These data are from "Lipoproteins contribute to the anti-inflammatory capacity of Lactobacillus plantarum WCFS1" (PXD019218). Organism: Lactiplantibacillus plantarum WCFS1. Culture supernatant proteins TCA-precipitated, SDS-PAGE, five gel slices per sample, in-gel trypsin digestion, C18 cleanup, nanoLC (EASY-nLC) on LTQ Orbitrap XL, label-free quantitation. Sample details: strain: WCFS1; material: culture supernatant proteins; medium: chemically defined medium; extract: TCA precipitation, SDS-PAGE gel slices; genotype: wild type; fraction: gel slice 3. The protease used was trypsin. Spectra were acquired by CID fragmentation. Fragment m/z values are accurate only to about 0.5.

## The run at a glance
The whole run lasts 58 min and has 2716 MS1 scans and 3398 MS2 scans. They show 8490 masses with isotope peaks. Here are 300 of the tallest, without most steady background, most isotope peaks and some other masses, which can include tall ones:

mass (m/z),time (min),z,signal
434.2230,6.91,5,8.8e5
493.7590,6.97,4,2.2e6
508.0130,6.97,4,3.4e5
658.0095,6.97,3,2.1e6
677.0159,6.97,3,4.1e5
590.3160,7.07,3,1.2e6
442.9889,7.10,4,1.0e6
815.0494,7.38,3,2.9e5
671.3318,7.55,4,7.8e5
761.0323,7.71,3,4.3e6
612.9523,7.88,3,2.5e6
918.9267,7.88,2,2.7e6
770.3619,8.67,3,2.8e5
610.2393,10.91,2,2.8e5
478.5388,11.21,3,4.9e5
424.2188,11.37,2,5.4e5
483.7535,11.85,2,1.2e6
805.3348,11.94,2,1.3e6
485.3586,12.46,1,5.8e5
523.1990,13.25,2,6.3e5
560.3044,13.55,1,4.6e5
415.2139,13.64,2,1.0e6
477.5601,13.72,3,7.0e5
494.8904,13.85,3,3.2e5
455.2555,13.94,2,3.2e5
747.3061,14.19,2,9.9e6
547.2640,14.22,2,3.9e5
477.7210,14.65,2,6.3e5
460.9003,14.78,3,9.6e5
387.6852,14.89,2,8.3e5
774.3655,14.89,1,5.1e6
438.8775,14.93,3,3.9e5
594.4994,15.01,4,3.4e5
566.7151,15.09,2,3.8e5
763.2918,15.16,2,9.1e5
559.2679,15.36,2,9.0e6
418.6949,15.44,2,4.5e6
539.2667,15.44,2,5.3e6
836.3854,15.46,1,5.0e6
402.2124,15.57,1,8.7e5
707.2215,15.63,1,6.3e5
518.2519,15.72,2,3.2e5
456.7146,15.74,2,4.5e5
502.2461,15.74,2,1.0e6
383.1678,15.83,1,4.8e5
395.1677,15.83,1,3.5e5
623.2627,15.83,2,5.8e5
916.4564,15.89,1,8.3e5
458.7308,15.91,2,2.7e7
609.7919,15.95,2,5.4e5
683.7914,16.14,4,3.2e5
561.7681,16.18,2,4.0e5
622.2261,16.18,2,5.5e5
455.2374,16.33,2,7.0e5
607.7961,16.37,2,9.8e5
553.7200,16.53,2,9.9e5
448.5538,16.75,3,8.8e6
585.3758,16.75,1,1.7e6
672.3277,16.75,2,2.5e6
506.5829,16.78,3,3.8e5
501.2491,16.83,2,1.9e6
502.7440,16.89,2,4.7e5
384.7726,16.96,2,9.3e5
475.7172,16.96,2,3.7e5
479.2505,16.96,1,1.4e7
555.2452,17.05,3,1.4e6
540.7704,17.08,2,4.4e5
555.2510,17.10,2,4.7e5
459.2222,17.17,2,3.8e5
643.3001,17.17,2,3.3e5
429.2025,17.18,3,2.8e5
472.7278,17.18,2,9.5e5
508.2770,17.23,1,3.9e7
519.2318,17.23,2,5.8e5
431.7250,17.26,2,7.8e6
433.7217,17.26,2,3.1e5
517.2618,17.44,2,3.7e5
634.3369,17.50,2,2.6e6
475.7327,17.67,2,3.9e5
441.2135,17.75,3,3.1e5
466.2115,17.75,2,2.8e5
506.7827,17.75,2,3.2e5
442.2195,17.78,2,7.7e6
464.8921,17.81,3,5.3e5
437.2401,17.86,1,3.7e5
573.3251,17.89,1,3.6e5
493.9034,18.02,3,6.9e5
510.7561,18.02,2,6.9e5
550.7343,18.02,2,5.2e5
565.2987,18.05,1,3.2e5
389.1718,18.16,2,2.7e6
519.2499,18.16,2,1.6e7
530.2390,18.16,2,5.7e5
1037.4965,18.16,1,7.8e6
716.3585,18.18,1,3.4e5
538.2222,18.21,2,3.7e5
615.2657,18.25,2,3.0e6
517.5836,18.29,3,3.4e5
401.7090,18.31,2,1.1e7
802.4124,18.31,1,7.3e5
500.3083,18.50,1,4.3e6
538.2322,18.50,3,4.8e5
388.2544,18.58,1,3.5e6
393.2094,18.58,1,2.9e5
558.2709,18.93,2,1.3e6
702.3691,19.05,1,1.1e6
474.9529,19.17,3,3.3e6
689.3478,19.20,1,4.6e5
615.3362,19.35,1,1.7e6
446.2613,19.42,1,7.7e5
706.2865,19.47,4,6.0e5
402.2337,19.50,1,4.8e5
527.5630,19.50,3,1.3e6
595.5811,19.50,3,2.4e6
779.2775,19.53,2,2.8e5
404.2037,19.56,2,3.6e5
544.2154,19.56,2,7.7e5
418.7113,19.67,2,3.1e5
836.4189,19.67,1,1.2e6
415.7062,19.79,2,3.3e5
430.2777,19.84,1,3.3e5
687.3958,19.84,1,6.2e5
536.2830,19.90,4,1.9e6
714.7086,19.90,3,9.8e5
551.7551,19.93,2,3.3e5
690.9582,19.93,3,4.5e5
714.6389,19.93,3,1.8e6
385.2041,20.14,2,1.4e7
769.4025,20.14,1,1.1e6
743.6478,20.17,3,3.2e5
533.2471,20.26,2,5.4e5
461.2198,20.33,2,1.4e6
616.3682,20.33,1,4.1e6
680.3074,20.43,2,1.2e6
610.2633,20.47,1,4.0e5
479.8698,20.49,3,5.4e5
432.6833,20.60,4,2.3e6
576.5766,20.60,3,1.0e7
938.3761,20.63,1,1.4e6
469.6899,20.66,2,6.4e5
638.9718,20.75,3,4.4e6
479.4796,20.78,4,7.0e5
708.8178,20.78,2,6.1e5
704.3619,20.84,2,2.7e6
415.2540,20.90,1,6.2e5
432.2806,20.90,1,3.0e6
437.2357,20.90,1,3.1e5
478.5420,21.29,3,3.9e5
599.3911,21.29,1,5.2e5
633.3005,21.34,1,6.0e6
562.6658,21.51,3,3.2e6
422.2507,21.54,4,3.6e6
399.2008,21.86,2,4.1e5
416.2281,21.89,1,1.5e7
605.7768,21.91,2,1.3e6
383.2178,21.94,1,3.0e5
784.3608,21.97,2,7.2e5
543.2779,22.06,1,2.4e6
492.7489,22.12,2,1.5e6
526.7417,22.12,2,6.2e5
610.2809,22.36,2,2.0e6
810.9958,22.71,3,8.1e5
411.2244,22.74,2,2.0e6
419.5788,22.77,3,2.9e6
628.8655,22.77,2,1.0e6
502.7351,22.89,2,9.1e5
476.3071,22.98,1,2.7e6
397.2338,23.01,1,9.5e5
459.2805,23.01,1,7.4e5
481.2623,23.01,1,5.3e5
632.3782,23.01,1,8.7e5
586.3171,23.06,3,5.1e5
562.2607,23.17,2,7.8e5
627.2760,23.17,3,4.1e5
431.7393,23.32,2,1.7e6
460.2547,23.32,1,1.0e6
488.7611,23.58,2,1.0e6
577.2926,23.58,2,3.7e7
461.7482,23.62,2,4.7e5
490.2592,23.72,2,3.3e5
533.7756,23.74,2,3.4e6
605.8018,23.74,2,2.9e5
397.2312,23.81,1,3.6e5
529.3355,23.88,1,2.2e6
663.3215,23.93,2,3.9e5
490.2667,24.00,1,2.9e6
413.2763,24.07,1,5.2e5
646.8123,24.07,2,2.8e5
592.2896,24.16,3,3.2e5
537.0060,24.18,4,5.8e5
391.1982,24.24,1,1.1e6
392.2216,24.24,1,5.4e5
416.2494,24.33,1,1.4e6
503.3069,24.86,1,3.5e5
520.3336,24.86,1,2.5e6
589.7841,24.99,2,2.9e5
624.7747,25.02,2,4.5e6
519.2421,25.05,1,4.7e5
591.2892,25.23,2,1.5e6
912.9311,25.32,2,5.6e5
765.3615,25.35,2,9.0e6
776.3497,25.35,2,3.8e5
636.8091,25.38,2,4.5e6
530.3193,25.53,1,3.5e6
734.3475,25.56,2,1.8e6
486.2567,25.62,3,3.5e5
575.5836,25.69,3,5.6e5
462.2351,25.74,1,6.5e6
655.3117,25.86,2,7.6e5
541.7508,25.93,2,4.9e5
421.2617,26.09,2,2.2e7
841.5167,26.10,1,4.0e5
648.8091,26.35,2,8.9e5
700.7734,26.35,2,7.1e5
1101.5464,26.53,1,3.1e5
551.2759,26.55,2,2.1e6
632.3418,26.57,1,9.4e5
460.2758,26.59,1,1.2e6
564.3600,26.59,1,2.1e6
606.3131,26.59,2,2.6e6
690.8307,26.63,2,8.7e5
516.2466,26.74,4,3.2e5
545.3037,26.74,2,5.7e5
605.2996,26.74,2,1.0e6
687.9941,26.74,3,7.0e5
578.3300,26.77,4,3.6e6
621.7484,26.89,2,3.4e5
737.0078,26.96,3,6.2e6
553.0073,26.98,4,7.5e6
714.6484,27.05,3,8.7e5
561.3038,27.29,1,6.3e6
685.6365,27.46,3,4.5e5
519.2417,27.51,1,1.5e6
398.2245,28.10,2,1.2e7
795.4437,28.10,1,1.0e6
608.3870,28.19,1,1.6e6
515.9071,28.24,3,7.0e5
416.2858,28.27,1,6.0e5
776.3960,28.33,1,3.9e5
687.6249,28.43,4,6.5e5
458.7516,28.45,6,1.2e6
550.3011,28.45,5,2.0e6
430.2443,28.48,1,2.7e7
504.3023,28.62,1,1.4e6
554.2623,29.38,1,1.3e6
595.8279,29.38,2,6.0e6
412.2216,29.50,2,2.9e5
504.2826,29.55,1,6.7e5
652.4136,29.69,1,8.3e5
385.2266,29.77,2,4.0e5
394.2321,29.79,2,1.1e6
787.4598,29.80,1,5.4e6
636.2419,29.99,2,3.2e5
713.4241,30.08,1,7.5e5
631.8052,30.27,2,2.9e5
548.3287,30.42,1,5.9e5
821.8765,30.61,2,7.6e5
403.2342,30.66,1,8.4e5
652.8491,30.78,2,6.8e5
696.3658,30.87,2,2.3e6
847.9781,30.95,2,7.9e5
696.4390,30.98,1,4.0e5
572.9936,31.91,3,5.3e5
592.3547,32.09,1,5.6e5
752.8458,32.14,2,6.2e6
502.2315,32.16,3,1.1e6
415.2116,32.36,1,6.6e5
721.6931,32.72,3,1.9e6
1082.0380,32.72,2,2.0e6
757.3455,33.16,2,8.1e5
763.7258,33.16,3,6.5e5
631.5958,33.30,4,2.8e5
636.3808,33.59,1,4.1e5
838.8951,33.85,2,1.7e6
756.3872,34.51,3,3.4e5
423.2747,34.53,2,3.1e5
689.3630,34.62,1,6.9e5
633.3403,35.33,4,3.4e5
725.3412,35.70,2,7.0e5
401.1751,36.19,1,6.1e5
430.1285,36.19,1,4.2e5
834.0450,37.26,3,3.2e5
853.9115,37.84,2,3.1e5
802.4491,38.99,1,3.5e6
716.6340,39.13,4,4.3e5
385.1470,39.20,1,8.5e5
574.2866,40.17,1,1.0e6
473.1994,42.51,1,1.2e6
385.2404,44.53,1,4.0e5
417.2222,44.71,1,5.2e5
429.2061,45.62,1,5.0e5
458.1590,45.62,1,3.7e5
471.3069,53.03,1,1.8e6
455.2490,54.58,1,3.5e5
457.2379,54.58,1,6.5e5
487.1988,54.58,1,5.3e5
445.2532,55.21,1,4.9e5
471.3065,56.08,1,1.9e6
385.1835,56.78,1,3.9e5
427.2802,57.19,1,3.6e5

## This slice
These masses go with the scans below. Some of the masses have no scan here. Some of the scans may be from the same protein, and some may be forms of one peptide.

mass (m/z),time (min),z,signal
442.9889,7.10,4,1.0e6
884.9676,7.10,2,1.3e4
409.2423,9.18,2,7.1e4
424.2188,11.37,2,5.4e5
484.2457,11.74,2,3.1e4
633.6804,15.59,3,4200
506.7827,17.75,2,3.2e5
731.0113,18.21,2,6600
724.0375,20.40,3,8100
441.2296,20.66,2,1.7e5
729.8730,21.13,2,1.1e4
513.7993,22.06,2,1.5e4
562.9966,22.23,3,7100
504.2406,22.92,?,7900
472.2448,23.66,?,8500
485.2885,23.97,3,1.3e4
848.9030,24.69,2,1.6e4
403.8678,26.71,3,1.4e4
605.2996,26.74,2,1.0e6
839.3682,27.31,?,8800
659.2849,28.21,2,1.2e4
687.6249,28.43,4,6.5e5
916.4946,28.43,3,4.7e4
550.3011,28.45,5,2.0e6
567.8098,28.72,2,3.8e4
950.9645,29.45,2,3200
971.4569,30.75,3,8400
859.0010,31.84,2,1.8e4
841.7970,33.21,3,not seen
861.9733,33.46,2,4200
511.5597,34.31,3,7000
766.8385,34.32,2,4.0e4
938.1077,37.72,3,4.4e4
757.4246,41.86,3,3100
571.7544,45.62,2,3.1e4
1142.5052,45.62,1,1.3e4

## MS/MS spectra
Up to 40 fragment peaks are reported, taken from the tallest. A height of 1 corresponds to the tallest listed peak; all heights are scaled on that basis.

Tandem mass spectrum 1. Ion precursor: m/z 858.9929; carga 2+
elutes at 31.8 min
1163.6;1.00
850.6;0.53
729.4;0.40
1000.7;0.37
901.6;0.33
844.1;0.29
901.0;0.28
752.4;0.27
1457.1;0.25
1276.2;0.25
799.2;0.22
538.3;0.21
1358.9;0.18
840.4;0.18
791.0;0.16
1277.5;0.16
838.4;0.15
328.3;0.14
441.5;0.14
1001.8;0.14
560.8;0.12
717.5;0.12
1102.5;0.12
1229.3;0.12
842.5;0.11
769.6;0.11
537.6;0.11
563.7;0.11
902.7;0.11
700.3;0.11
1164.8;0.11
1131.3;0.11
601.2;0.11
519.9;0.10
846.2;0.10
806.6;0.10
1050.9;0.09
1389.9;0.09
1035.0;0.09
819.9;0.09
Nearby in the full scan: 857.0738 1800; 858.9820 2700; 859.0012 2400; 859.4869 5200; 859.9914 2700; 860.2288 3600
Plausible peptides:
* NVNLIYVGDKLQVNK (confidence 99%)
Protein: Extracellular transglycosylase, with LysM peptidoglycan binding domain (lp_2847, F9URU9)
What each peak is:
328.3	b3
441.5	b4
537.6	b5-NH3
601.2	y5
700.3	b6-NH3
717.5	b6
729.4	y6
901.6	y8
902.7	y8 isotope
1000.7	y9
1001.8	y9 isotope
1163.6	y10
1164.8	y10 isotope
1389.9	y12
1457.1	b13

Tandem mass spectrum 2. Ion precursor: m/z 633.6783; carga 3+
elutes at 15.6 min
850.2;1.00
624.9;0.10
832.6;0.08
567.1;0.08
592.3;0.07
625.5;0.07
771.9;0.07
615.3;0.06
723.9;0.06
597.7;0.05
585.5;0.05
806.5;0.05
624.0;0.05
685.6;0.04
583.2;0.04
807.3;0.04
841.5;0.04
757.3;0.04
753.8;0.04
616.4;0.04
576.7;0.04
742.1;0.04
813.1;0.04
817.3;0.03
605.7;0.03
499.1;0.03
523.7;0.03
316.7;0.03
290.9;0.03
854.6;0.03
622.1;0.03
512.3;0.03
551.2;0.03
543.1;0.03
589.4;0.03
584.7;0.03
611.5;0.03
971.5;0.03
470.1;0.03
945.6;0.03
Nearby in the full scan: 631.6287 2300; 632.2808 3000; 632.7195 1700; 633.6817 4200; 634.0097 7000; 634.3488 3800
Plausible peptides:
* TVSEIADTHKTTVAAVQK (confidence 99%)
Protein: Extracellular transglycosylase, with LysM peptidoglycan binding domain (lp_2847, F9URU9)
What each peak is:
615.3	y6
742.1	y14++
806.5	y15++
813.1	b16++
850.2	y16++
945.6	y9

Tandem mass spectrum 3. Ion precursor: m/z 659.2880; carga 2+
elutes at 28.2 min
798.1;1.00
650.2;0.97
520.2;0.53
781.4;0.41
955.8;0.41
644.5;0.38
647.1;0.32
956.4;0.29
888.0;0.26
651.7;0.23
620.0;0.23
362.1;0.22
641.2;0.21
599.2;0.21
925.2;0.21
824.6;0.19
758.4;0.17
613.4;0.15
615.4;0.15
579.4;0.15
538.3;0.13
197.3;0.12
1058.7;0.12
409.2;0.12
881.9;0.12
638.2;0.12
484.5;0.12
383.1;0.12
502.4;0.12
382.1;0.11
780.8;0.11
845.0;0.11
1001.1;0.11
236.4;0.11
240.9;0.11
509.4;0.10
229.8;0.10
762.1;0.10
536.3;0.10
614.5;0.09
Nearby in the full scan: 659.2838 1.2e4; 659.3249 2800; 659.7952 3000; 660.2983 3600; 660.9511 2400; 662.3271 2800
Plausible peptides:
* TFIGTPYEQM[Oxidation]D (confidence 50%)
Protein: Extracellular protein,gamma-D-glutamate-meso-diaminopimelate muropeptidase (lp_3421, F9UUA0), if the peptide is right
What each peak is:
362.1	b3
409.2	y3
502.4	b5-H2O
520.2	b5
538.3	y4
599.2	b6-H2O
650.2	precursor-H2O++
798.1	y6
956.4	y8

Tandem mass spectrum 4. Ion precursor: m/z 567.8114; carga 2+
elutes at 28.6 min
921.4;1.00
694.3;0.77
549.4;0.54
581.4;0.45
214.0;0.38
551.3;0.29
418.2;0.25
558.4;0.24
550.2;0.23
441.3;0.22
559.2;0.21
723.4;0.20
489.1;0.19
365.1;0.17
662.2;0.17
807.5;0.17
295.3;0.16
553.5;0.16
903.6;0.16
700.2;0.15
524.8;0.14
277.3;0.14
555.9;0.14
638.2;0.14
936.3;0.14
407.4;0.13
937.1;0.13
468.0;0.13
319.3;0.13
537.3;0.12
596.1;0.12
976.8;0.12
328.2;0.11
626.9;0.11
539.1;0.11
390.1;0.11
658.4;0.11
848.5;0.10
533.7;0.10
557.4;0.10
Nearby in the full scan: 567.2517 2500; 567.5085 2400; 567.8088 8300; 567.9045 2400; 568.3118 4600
Against scan 1, the neutral mass is about 582.36 Da lighter. The peaks in common include scan 1's b3 and b4. Shifted by that mass: scan 1's y8 to 319.3 (y3 here), y9 to 418.2 (y4 here), y10 to 581.4 (y5 here), y12 to 807.5 (y7 here).
Plausible peptides:
* NVNLIYVGDK (confidence 99%)
Protein: Extracellular transglycosylase, with LysM peptidoglycan binding domain (lp_2847, F9URU9)
What each peak is:
214.0	b2
319.3	y3
328.2	b3
418.2	y4
441.3	b4
537.3	b5-NH3
581.4	y5
694.3	y6
807.5	y7
921.4	y8

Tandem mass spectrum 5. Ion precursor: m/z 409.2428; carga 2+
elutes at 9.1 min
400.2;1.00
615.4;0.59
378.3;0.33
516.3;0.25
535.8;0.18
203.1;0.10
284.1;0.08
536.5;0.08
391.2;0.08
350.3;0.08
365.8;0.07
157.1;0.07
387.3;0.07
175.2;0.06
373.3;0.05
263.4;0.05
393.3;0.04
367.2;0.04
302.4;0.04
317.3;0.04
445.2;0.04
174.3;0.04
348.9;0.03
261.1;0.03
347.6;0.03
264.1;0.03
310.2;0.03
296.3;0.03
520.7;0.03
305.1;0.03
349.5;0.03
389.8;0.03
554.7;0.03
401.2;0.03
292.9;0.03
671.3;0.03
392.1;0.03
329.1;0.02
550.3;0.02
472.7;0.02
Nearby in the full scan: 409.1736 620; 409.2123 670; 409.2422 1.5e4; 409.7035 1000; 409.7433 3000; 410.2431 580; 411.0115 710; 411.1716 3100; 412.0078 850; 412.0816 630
Plausible peptides:
* TTVAAVQK (confidence 95%)
Protein: Extracellular transglycosylase, with LysM peptidoglycan binding domain (lp_2847, F9URU9)
What each peak is:
175.2	a2
203.1	b2
284.1	b3-H2O
373.3	b4
400.2	precursor-H2O++
445.2	y4
516.3	y5
615.4	y6
671.3	b7

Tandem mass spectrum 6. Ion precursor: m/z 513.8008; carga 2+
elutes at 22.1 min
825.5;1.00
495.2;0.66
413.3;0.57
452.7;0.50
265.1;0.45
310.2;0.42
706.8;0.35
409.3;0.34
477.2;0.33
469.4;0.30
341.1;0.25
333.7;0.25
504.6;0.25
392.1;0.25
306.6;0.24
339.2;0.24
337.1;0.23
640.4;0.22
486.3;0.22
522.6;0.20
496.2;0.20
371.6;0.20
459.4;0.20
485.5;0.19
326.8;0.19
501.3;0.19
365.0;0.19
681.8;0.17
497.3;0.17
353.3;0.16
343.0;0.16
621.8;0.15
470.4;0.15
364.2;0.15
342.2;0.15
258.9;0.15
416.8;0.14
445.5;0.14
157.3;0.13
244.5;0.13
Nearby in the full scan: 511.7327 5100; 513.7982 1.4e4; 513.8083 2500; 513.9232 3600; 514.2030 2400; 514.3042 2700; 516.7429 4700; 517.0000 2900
Plausible peptides:
* SNPNLIIAGK (confidence 95%)
Protein: Extracellular protein,gamma-D-glutamate-meso-diaminopimelate muropeptidase (lp_3421, F9UUA0)
What each peak is:
365.0	y7++
413.3	b4 or y8++
501.3	y5
504.6	precursor-H2O++
825.5	y8

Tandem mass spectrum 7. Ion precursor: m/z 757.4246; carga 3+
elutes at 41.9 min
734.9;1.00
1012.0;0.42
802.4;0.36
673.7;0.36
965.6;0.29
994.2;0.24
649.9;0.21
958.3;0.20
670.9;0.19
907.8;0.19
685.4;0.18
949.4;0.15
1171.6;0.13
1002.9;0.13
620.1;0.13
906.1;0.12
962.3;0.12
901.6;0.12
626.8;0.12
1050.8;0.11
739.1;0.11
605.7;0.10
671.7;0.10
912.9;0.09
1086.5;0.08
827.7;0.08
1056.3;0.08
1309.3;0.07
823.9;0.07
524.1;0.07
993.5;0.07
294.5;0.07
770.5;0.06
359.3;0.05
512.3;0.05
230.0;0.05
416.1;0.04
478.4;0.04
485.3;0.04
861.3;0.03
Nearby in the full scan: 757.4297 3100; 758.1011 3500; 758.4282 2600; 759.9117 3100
Plausible peptides:
* AVIATSAQEAIDKAVEGGVLVTK (confidence 99%)
Protein: Pyruvate kinase (pyk, F9UPM3)
What each peak is:
605.7	y18+++
649.9	b13++
673.7	y7
685.4	b14++
734.9	b15++
802.4	y8
901.6	y9
906.1	b19++
907.8	y18++
994.2	y20++
1012.0	b21++
1050.8	y21++

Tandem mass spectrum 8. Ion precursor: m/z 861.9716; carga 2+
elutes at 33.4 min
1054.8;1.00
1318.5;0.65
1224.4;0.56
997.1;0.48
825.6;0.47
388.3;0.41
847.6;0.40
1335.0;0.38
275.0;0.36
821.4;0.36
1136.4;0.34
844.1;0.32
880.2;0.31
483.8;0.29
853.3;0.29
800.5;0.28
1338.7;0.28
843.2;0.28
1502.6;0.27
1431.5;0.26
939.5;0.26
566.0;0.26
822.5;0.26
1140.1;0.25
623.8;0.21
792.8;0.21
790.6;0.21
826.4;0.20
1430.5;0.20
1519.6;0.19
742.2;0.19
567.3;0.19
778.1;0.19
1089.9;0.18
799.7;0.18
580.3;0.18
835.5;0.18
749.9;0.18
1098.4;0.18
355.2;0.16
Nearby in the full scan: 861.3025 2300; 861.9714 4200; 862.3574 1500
Plausible peptides:
* IAEANGLS[Formyl]NPNLIIAGK (confidence 90%)
Protein: Extracellular protein,gamma-D-glutamate-meso-diaminopimelate muropeptidase (lp_3421, F9UUA0)
What each peak is:
275.0	y3
388.3	y4
825.6	y8
826.4	y8 isotope
853.3	precursor-H2O++
939.5	y9
1054.8	y10
1224.4	y12
1338.7	y13
1519.6	b15

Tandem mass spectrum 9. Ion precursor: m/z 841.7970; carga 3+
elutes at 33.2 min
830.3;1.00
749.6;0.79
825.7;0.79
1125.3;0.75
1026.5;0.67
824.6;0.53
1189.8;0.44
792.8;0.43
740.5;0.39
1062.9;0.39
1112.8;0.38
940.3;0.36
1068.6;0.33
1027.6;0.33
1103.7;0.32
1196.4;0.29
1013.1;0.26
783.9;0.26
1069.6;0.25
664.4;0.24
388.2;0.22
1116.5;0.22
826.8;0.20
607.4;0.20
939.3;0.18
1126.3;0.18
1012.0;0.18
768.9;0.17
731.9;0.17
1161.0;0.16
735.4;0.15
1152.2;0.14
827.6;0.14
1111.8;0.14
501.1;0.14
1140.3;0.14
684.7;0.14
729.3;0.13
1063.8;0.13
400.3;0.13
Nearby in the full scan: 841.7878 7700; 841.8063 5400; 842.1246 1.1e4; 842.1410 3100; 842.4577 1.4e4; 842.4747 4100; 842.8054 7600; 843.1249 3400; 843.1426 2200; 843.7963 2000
Compared with scan 8, this peptide measures about 800.44 Da heavier. Recurring here: that scan's y4, y8 and y9.
Plausible peptides:
* YHVSVDKIAEANGLSNPNLIIAGK (confidence 99%)
Protein: Extracellular protein,gamma-D-glutamate-meso-diaminopimelate muropeptidase (lp_3421, F9UUA0)
What each peak is:
388.2	y4
400.3	b3
501.1	y5
607.4	b11++
664.4	b12++
749.6	b14++
783.9	b15-H2O++
792.8	b15++
825.7	y8
826.8	y8 isotope
939.3	y9
1012.0	b19++
1026.5	y10
1027.6	y10 isotope
1062.9	y21++
1068.6	b20++
1111.8	y22++
1116.5	b21-NH3++ or b21-H2O++
1125.3	b21++
1161.0	b22++
1196.4	y12 or b11-NH3

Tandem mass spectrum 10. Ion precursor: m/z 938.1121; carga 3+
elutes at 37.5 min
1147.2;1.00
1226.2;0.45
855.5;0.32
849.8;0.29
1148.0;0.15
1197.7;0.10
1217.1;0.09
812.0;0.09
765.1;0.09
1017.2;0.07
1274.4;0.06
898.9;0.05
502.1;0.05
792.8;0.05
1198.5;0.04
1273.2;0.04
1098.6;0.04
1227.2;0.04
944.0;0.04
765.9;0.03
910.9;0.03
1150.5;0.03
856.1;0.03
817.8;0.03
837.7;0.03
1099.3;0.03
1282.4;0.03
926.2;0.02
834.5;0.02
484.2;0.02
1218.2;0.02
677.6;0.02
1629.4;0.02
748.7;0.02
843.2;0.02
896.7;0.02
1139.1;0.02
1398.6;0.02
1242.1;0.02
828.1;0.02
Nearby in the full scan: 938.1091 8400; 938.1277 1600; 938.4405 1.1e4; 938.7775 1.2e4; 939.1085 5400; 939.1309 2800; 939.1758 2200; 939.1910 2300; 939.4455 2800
Plausible peptides:
* TFIGTPYEQM[Oxidation]DC[Carbamidomethyl]SAFTQAAFAKVGR (confidence 90%)
Protein: Extracellular protein,gamma-D-glutamate-meso-diaminopimelate muropeptidase (lp_3421, F9UUA0)
What each peak is:
765.1	b13-H2O++ or y20+++
812.0	y22-H2O+++
817.8	y22+++
849.8	y23-H2O+++ or y23-NH3+++
855.5	y23+++
1017.2	y18++
1098.6	y19++
1147.2	y20++
1197.7	y21++
1217.1	y22-H2O++
1226.2	y22++

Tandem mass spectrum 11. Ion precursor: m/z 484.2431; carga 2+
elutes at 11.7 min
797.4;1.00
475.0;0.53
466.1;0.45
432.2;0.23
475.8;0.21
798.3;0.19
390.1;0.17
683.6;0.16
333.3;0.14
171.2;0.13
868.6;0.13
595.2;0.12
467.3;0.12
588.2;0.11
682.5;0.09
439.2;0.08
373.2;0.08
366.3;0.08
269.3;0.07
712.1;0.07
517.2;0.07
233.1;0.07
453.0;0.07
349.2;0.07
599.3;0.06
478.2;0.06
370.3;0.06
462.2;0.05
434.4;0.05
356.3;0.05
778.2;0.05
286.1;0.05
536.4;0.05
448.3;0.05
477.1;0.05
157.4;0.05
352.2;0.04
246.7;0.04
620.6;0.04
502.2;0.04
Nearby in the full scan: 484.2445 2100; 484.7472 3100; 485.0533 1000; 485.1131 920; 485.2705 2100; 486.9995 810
Plausible peptides:
* VAN[Deamidated]SYVASR (confidence 90%)
Protein: Putative cell wall hydrolase LytN (LPJSA22_03333, A0A1E3KPR1)
What each peak is:
171.2	b2
269.3	b3-NH3
286.1	b3
333.3	y3
356.3	b4-NH3
373.2	b4
432.2	y4
475.0	precursor-H2O++
536.4	b5
595.2	y5
682.5	y6
797.4	y7
798.3	y7 isotope
868.6	y8

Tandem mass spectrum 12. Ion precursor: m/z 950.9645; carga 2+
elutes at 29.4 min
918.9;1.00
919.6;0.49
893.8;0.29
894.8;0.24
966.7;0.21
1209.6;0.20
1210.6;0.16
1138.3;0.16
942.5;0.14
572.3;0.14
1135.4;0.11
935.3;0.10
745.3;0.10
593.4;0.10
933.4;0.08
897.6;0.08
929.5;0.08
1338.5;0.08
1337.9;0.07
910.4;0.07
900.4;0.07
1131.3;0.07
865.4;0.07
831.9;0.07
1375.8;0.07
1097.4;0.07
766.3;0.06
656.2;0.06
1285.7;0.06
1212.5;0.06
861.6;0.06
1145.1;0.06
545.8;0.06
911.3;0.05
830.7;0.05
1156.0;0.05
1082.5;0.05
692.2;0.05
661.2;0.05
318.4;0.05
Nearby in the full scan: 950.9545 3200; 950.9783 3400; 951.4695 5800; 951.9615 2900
Plausible peptides:
* DSM[Oxidation]TIKAGDTVWAYAQK (confidence 99%)
Protein: Extracellular protein,gamma-D-glutamate-meso-diaminopimelate muropeptidase (lp_3421, F9UUA0)
What each peak is:
692.2	b6
745.3	b7-H2O
766.3	y6
865.4	y7
893.8	y16++
935.3	b9
966.7	y8
1135.4	b11
1138.3	y10
1209.6	y11
1210.6	y11 isotope
1375.8	b13-NH3

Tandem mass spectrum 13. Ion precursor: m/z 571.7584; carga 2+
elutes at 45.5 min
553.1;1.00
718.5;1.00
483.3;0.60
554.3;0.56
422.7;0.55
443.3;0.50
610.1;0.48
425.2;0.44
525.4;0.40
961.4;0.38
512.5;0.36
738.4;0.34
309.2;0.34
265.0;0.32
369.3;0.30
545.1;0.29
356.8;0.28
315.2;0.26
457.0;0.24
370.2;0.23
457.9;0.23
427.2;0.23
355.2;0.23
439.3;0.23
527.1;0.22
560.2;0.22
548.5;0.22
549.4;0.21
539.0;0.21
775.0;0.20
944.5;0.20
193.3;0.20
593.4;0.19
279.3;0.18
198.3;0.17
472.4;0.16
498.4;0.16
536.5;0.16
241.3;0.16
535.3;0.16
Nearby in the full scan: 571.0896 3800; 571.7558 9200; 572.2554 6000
Plausible peptides:
* AFWQANGWY (confidence 99%)
Protein: Extracellular transglycosylase, with LysM peptidoglycan binding domain (lp_2847, F9URU9)
What each peak is:
425.2	y3
539.0	y4
610.1	y5
718.5	b6
738.4	y6
944.5	b8-NH3
961.4	b8

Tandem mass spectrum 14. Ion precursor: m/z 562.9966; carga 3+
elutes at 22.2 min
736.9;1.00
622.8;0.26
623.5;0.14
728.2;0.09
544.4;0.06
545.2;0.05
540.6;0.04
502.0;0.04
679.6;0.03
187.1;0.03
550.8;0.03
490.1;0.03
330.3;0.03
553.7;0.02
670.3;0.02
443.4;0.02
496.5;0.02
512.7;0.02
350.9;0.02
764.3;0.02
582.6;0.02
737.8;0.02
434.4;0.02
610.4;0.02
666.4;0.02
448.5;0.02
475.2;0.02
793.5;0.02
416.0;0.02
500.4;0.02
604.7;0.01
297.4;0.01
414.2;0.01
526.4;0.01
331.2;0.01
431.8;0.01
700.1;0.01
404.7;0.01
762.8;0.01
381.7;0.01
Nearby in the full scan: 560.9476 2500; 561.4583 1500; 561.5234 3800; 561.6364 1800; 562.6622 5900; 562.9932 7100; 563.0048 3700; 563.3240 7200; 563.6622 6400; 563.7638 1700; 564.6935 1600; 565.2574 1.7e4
Plausible peptides:
* TIN[Deamidated]IPGVKTGEKVTTK (confidence 98%)
Protein: Extracellular protein,gamma-D-glutamate-meso-diaminopimelate muropeptidase (lp_3421, F9UUA0)
What each peak is:
330.3	b3
443.4	b4
496.5	y9++
540.6	b5
622.8	y12++
670.3	b13++
728.2	y14-H2O++
736.9	y14++

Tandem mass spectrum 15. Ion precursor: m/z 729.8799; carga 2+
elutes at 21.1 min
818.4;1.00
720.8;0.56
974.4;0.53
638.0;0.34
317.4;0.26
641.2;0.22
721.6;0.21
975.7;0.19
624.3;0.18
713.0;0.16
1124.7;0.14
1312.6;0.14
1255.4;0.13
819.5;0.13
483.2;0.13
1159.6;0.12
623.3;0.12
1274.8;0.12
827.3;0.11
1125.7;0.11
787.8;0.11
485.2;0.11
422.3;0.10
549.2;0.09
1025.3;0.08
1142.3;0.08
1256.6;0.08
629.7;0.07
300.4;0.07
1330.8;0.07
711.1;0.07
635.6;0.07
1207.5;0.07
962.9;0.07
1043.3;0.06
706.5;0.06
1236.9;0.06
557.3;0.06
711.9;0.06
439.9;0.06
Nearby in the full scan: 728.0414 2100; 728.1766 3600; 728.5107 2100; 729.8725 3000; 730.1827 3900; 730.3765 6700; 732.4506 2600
Plausible peptides:
* LADGQGVGDETVIGK (confidence 99%)
Protein: Pyruvate kinase (pyk, F9UPM3)
What each peak is:
317.4	y3
485.2	b5
623.3	b7-H2O
624.3	b7-NH3
638.0	y13++
641.2	b7
720.8	precursor-H2O++
818.4	y8
819.5	y8 isotope
974.4	y10
1025.3	b11-H2O
1043.3	b11
1124.7	b12-H2O
1125.7	b12-H2O isotope
1159.6	y12
1255.4	b13
1256.6	y13-H2O
1274.8	y13
1312.6	b14

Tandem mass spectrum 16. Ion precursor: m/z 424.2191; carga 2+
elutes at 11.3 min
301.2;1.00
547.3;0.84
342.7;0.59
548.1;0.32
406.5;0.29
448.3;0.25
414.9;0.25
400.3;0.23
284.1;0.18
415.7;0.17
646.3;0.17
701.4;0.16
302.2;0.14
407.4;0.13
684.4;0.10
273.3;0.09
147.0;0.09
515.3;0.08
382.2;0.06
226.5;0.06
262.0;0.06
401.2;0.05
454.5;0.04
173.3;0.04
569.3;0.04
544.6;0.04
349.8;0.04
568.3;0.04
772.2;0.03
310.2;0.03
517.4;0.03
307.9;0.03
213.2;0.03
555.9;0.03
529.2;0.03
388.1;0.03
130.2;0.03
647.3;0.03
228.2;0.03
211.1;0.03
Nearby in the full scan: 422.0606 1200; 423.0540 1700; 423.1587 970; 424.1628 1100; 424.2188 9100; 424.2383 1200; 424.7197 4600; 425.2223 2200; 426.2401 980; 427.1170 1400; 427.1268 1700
Plausible peptides:
* YHVSVDK (confidence 99%)
Protein: Extracellular protein,gamma-D-glutamate-meso-diaminopimelate muropeptidase (lp_3421, F9UUA0)
What each peak is:
130.2	y1-NH3
147.0	y1
262.0	y2
273.3	a2
284.1	b2-NH3
301.2	b2
342.7	y6++
382.2	b3-H2O
400.3	b3
401.2	b3 isotope
448.3	y4
529.2	y5-H2O
547.3	y5
568.3	b5-H2O
684.4	y6
701.4	b6

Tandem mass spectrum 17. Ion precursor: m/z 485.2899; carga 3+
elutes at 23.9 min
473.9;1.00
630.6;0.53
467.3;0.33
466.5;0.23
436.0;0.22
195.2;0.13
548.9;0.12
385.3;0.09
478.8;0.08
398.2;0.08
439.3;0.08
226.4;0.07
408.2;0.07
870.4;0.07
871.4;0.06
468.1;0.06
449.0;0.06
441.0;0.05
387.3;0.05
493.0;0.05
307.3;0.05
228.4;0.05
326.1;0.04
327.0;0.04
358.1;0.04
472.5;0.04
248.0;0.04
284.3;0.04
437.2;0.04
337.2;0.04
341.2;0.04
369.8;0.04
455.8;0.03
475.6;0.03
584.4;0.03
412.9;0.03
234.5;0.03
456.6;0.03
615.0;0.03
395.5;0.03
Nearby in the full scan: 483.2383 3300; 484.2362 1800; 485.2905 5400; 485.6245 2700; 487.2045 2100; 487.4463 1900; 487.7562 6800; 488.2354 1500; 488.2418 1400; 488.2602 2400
Plausible peptides:
* GHYILPGQKLSIK (confidence 90%)
Protein: Extracellular transglycosylase, with LysM peptidoglycan binding domain (lp_3014, F9USE1)
What each peak is:
195.2	b2
358.1	b3
387.3	y7++
436.0	y8++
466.5	y12+++
548.9	y10++
584.4	b5
630.6	y11++
870.4	y8

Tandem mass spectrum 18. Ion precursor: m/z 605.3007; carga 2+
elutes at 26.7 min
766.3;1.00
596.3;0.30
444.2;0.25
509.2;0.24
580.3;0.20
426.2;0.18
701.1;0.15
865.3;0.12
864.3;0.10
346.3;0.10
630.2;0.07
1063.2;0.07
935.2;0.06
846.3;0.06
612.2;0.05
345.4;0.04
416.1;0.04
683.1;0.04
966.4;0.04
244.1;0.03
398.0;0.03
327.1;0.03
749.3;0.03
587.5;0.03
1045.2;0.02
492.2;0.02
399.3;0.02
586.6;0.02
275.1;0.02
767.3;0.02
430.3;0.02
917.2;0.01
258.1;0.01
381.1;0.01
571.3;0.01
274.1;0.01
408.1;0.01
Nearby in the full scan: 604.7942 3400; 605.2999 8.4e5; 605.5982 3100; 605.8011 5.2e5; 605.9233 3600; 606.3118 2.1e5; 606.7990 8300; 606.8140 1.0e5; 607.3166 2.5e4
Against scan 12, this peptide measures about 691.33 Da lighter. Recurring here: scan 12's y6, y7 and y8. Moved by the same mass: that scan's b9 to 244.1 (b3 here), b11 to 444.2 (b5 here).
Plausible peptides:
* AGDTVWAYAQK (confidence 99%)
Protein: Extracellular protein,gamma-D-glutamate-meso-diaminopimelate muropeptidase (lp_3421, F9UUA0)
What each peak is:
244.1	b3
275.1	y2
327.1	b4-H2O
346.3	y3
416.1	a5
426.2	b5-H2O
444.2	b5
492.2	y4-NH3
509.2	y4
580.3	y5
596.3	precursor-H2O++
612.2	b6-H2O
630.2	b6
683.1	b7-H2O
701.1	b7
749.3	y6-NH3
766.3	y6
767.3	y6 isotope
846.3	b8-H2O
864.3	b8
865.3	y7
935.2	b9
966.4	y8

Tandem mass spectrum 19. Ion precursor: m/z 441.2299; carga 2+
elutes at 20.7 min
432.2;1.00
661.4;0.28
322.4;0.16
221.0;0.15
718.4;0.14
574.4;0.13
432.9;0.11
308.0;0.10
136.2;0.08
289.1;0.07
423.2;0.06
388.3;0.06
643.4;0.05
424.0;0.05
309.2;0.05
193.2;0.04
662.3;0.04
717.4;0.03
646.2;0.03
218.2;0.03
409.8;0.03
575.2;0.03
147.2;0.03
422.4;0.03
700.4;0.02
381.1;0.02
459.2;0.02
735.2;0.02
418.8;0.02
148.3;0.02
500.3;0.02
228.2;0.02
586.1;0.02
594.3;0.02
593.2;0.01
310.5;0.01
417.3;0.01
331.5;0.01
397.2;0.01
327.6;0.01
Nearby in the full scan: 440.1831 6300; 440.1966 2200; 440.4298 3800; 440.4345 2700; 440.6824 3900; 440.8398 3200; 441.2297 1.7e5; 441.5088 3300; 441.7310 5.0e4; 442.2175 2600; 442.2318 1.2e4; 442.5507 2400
Plausible peptides:
* YGSWVAAK (confidence 99%)
Protein: Extracellular transglycosylase, with LysM peptidoglycan binding domain (lp_2845, F9URU8)
What each peak is:
147.2	y1
193.2	a2
218.2	y2
221.0	b2
289.1	y3
308.0	b3
322.4	y6-H2O++
388.3	y4
432.2	precursor-H2O++
574.4	y5
593.2	b5
643.4	y6-H2O
646.2	b6-H2O
661.4	y6
662.3	y6 isotope
700.4	y7-H2O
717.4	b7-H2O
718.4	y7
735.2	b7

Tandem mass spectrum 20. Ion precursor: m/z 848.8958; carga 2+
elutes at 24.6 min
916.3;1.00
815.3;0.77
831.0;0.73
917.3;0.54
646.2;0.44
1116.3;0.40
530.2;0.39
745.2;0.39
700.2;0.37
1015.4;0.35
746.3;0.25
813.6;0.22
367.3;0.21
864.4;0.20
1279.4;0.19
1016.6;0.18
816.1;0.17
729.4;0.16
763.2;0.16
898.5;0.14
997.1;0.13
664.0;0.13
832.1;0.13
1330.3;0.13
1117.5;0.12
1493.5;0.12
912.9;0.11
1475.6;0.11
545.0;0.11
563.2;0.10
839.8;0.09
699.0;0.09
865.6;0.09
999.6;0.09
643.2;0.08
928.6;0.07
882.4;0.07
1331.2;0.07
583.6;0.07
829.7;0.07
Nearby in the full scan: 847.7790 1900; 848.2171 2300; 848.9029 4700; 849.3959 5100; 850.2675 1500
Plausible peptides:
* ESGGSYTVTN[Deamidated]GIYYGK (confidence 99%)
Protein: Extracellular transglycosylase, with LysM peptidoglycan binding domain (lp_2847, F9URU9)
What each peak is:
367.3	y3
530.2	y4
563.2	b6-H2O
643.2	y5
664.0	b7-H2O
700.2	y6
763.2	b8-H2O
815.3	y7
816.1	y7 isotope
839.8	precursor-H2O++
864.4	b9-H2O
865.6	b9-H2O isotope
882.4	b9
916.3	y8
917.3	y8 isotope
997.1	b10
1015.4	y9
1016.6	y9 isotope
1116.3	y10
1279.4	y11
1330.3	b13
1331.2	b13 isotope
1475.6	b14-H2O
1493.5	b14

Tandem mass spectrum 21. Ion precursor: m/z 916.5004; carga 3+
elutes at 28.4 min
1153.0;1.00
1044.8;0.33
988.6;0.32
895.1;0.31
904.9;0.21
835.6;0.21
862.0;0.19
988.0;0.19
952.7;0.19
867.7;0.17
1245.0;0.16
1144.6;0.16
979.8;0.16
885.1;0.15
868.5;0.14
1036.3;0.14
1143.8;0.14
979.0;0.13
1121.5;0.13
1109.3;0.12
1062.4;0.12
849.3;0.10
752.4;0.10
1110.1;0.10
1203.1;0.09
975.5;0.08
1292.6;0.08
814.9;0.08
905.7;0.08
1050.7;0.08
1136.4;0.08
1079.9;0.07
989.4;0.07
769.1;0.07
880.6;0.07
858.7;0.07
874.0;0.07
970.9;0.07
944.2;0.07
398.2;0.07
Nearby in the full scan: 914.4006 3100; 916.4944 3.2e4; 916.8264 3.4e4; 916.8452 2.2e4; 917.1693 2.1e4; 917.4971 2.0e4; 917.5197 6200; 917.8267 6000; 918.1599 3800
Plausible peptides:
* AGDTVSEIADTHKTTVAAVQKLNHLK (confidence 99%)
Protein: Extracellular transglycosylase, with LysM peptidoglycan binding domain (lp_2847, F9URU9)
What each peak is:
752.4	y6
835.6	y23+++ or y15-H2O++
849.3	b17++
874.0	y24+++
880.6	y7
885.1	b18++
895.1	y16++
952.7	y17++
979.0	y18-H2O++
979.8	y8 or y18-NH3++
988.0	y18++
989.4	b20-H2O++
1044.8	y19++
1050.7	y9
1062.4	b21++
1109.3	y20++
1121.5	y10
1143.8	y21-H2O++
1153.0	y21++
1245.0	b24++
1292.6	b25-NH3++ or b25-H2O++

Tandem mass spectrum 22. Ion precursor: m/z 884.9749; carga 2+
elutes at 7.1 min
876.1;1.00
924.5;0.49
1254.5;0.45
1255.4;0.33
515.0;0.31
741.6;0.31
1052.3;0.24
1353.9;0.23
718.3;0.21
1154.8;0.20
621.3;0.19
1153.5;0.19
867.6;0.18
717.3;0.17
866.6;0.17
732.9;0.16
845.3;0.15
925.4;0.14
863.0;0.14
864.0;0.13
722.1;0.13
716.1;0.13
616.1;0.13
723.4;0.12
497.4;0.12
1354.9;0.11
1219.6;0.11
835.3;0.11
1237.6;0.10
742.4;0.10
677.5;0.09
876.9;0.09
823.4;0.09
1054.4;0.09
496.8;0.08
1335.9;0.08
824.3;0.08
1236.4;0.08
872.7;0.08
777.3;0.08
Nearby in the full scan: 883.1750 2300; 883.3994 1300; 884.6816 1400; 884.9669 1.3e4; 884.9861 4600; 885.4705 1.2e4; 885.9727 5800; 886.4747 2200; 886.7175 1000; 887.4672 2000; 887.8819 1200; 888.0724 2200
Plausible peptides:
* TGEKVTTKTTTASASSAK (confidence 99%)
Protein: Extracellular protein,gamma-D-glutamate-meso-diaminopimelate muropeptidase (lp_3421, F9UUA0)
What each peak is:
515.0	b5
616.1	b6
621.3	y7
677.5	y14++
717.3	b7
722.1	y8
741.6	y15++
823.4	y9
845.3	b8
876.1	precursor-H2O++
924.5	y10
925.4	y10 isotope
1052.3	y11
1153.5	y12
1219.6	b12
1236.4	y13-H2O
1254.5	y13
1255.4	y13 isotope

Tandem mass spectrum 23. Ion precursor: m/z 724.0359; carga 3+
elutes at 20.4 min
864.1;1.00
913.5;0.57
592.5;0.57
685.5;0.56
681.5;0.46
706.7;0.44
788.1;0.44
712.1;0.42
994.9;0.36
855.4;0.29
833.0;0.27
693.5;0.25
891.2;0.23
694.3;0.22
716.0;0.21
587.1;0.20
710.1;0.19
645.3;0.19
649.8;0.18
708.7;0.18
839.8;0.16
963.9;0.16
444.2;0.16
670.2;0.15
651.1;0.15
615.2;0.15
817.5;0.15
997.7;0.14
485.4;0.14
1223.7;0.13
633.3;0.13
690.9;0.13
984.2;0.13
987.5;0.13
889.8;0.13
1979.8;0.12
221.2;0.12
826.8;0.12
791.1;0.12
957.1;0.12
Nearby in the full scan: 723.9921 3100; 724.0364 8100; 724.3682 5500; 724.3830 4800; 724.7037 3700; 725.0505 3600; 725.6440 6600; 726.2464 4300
Plausible peptides:
* AGDTVS[Formyl]EIADTHKTTVAAVQK (confidence 40%)
Protein: Extracellular transglycosylase, with LysM peptidoglycan binding domain (lp_2847, F9URU9), if the peptide is right
What each peak is:
444.2	b5
485.4	b10-H2O++
592.5	y11++
615.2	y6
649.8	y12++
670.2	b7-H2O
681.5	y19+++
685.5	y13++
817.5	y8
864.1	y16++
913.5	y17++
963.9	y18++
987.5	b10

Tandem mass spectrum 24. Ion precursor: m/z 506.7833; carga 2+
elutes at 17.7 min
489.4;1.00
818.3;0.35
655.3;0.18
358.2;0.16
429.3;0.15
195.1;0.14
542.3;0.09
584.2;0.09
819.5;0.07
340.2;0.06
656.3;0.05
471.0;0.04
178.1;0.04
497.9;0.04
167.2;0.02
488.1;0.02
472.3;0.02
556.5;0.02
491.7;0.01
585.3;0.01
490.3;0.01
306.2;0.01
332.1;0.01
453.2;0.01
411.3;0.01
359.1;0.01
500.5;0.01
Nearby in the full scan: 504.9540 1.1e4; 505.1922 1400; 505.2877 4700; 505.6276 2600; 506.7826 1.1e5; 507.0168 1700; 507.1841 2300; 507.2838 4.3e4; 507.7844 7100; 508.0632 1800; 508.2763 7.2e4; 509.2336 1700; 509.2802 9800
Relative to scan 17, the neutral mass is about 441.30 Da lighter. Shared peaks include scan 17's b2, b3 and b5. Moved by the same mass: scan 17's y8 to 429.3 (y4 here).
Plausible peptides:
* GHYILPGQK (confidence 99%)
Protein: Extracellular transglycosylase, with LysM peptidoglycan binding domain (lp_3014, F9USE1)
What each peak is:
167.2	a2
178.1	b2-NH3
195.1	b2
332.1	y3
340.2	b3-H2O
358.2	b3
359.1	b3 isotope
429.3	y4
471.0	b4
497.9	precursor-H2O++
542.3	y5
584.2	b5
585.3	b5 isotope
655.3	y6
656.3	y6 isotope
818.3	y7

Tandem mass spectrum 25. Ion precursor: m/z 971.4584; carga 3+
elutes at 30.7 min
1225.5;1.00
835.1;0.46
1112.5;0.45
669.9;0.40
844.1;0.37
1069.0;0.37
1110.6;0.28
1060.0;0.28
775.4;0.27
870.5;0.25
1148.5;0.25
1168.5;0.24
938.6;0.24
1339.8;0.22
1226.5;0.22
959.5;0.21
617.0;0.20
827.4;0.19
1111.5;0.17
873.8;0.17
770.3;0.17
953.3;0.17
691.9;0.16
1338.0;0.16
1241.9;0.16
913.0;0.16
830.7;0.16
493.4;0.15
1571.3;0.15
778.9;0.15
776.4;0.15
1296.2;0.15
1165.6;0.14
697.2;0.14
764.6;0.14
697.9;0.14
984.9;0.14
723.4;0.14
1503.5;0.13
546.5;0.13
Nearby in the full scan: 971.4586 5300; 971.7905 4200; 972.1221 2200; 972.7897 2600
Plausible peptides:
* NGQYIGKYQLSASYLN[Deamidated]GDYSAANQER via the M+1 peak (confidence 90%)
Protein: Putative cell wall hydrolase LytN (LPJSA22_03333, A0A1E3KPR1)
What each peak is:
669.9	y12++
775.4	y7
776.4	y7 isotope
830.7	y15++
835.1	b15-H2O++
844.1	b15++
873.8	y16++
1060.0	b19-H2O++
1069.0	b19++
1110.6	y10
1111.5	y10 isotope
1112.5	b20++
1148.5	b21++ or b10-NH3
1165.6	b10
1168.5	y21++
1225.5	y11
1226.5	y11 isotope

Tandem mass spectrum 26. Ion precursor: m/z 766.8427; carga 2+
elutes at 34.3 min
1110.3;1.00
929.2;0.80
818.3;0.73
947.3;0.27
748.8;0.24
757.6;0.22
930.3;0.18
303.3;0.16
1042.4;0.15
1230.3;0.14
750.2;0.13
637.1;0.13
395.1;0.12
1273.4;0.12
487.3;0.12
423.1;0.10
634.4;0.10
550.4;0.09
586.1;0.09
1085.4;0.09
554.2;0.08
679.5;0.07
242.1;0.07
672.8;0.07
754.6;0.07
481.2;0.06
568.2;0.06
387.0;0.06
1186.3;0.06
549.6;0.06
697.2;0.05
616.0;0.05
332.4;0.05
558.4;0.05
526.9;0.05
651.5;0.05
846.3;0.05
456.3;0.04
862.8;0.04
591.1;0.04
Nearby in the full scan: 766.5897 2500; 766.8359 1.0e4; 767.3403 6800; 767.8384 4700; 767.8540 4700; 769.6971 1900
Plausible peptides:
* STAYYT[Formyl]PSFAIHM[Oxidation] (confidence 85%)
Protein: Extracellular protein,gamma-D-glutamate-meso-diaminopimelate muropeptidase (lp_3421, F9UUA0)
What each peak is:
242.1	b3-H2O
395.1	a4
423.1	b4
487.3	y4
568.2	b5-H2O
586.1	b5
634.4	y5
637.1	y10++
672.8	y11++
697.2	b6-H2O
757.6	precursor-H2O++
818.3	y7
947.3	y8
1110.3	y9
1230.3	b11
1273.4	y10

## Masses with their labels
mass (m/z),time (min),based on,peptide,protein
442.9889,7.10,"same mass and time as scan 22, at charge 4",TGEKVTTKTTTASASSAK,"Extracellular protein,gamma-D-glutamate-meso-diaminopimelate muropeptidase (F9UUA0)"
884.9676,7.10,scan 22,TGEKVTTKTTTASASSAK,"Extracellular protein,gamma-D-glutamate-meso-diaminopimelate muropeptidase (F9UUA0)"
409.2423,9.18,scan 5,TTVAAVQK,"Extracellular transglycosylase, with LysM peptidoglycan binding domain (F9URU9)"
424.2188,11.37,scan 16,YHVSVDK,"Extracellular protein,gamma-D-glutamate-meso-diaminopimelate muropeptidase (F9UUA0)"
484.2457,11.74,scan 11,VAN[Deamidated]SYVASR,Putative cell wall hydrolase LytN (A0A1E3KPR1)
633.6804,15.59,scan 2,TVSEIADTHKTTVAAVQK,"Extracellular transglycosylase, with LysM peptidoglycan binding domain (F9URU9)"
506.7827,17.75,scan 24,GHYILPGQK,"Extracellular transglycosylase, with LysM peptidoglycan binding domain (F9USE1)"
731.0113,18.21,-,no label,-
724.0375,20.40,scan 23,AGDTVS[Formyl]EIADTHKTTVAAVQK (only a guess),"Extracellular transglycosylase, with LysM peptidoglycan binding domain (F9URU9), if the peptide is right"
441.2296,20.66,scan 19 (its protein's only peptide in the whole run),YGSWVAAK,"Extracellular transglycosylase, with LysM peptidoglycan binding domain (F9URU8) (rests on one peptide)"
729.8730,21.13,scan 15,LADGQGVGDETVIGK,pyk
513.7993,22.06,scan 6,SNPNLIIAGK,"Extracellular protein,gamma-D-glutamate-meso-diaminopimelate muropeptidase (F9UUA0)"
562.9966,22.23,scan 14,TIN[Deamidated]IPGVKTGEKVTTK,"Extracellular protein,gamma-D-glutamate-meso-diaminopimelate muropeptidase (F9UUA0)"
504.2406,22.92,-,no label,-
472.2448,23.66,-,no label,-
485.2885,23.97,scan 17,GHYILPGQKLSIK,"Extracellular transglycosylase, with LysM peptidoglycan binding domain (F9USE1)"
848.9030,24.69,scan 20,ESGGSYTVTN[Deamidated]GIYYGK,"Extracellular transglycosylase, with LysM peptidoglycan binding domain (F9URU9)"
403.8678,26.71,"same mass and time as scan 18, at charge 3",AGDTVWAYAQK,"Extracellular protein,gamma-D-glutamate-meso-diaminopimelate muropeptidase (F9UUA0)"
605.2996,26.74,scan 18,AGDTVWAYAQK,"Extracellular protein,gamma-D-glutamate-meso-diaminopimelate muropeptidase (F9UUA0)"
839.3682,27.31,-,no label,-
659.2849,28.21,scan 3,TFIGTPYEQM[Oxidation]D (uncertain),"Extracellular protein,gamma-D-glutamate-meso-diaminopimelate muropeptidase (F9UUA0), if the peptide is right"
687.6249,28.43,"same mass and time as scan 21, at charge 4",AGDTVSEIADTHKTTVAAVQKLNHLK,"Extracellular transglycosylase, with LysM peptidoglycan binding domain (F9URU9)"
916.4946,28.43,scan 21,AGDTVSEIADTHKTTVAAVQKLNHLK,"Extracellular transglycosylase, with LysM peptidoglycan binding domain (F9URU9)"
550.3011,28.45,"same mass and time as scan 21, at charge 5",AGDTVSEIADTHKTTVAAVQKLNHLK,"Extracellular transglycosylase, with LysM peptidoglycan binding domain (F9URU9)"
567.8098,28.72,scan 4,NVNLIYVGDK,"Extracellular transglycosylase, with LysM peptidoglycan binding domain (F9URU9)"
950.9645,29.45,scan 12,DSM[Oxidation]TIKAGDTVWAYAQK,"Extracellular protein,gamma-D-glutamate-meso-diaminopimelate muropeptidase (F9UUA0)"
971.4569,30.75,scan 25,NGQYIGKYQLSASYLN[Deamidated]GDYSAANQER via the M+1 peak,Putative cell wall hydrolase LytN (A0A1E3KPR1)
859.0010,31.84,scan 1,NVNLIYVGDKLQVNK,"Extracellular transglycosylase, with LysM peptidoglycan binding domain (F9URU9)"
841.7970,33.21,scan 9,YHVSVDKIAEANGLSNPNLIIAGK,"Extracellular protein,gamma-D-glutamate-meso-diaminopimelate muropeptidase (F9UUA0)"
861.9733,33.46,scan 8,IAEANGLS[Formyl]NPNLIIAGK,"Extracellular protein,gamma-D-glutamate-meso-diaminopimelate muropeptidase (F9UUA0)"
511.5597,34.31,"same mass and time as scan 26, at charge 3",STAYYT[Formyl]PSFAIHM[Oxidation],"Extracellular protein,gamma-D-glutamate-meso-diaminopimelate muropeptidase (F9UUA0)"
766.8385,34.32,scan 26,STAYYT[Formyl]PSFAIHM[Oxidation],"Extracellular protein,gamma-D-glutamate-meso-diaminopimelate muropeptidase (F9UUA0)"
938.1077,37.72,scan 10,TFIGTPYEQM[Oxidation]DC[Carbamidomethyl]SAFTQAAFAKVGR,"Extracellular protein,gamma-D-glutamate-meso-diaminopimelate muropeptidase (F9UUA0)"
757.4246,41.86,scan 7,AVIATSAQEAIDKAVEGGVLVTK,pyk
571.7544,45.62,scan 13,AFWQANGWY,"Extracellular transglycosylase, with LysM peptidoglycan binding domain (F9URU9)"
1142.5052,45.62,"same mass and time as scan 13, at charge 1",AFWQANGWY,"Extracellular transglycosylase, with LysM peptidoglycan binding domain (F9URU9)"

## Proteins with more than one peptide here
- Scans 1, 2, 4, 5, 13, 20 and 21: 7 peptides of Extracellular transglycosylase, with LysM peptidoglycan binding domain (lp_2847, F9URU9). These scans cover residues 33-73, 294-309 and 346-354 of its 354 residues. Scan 23 may belong here too.
- Scans 6, 8, 9, 10, 12, 14, 16, 18, 22 and 26: 10 peptides of Extracellular protein,gamma-D-glutamate-meso-diaminopimelate muropeptidase (lp_3421, F9UUA0). These scans cover residues 44-110, 273-297 and 358-370 of its 370 residues. Scan 3 may belong here too.
- Scans 7 and 15: 2 peptides of Pyruvate kinase (pyk, F9UPM3). These scans cover residues 477-514 of its 586 residues.
- Scans 11 and 25: 2 peptides of Putative cell wall hydrolase LytN (LPJSA22_03333, A0A1E3KPR1). These scans cover residues 187-221 of its 238 residues.
- Scans 17 and 24: 2 peptides of Extracellular transglycosylase, with LysM peptidoglycan binding domain (lp_3014, F9USE1). These scans cover residues 62-74 of its 204 residues.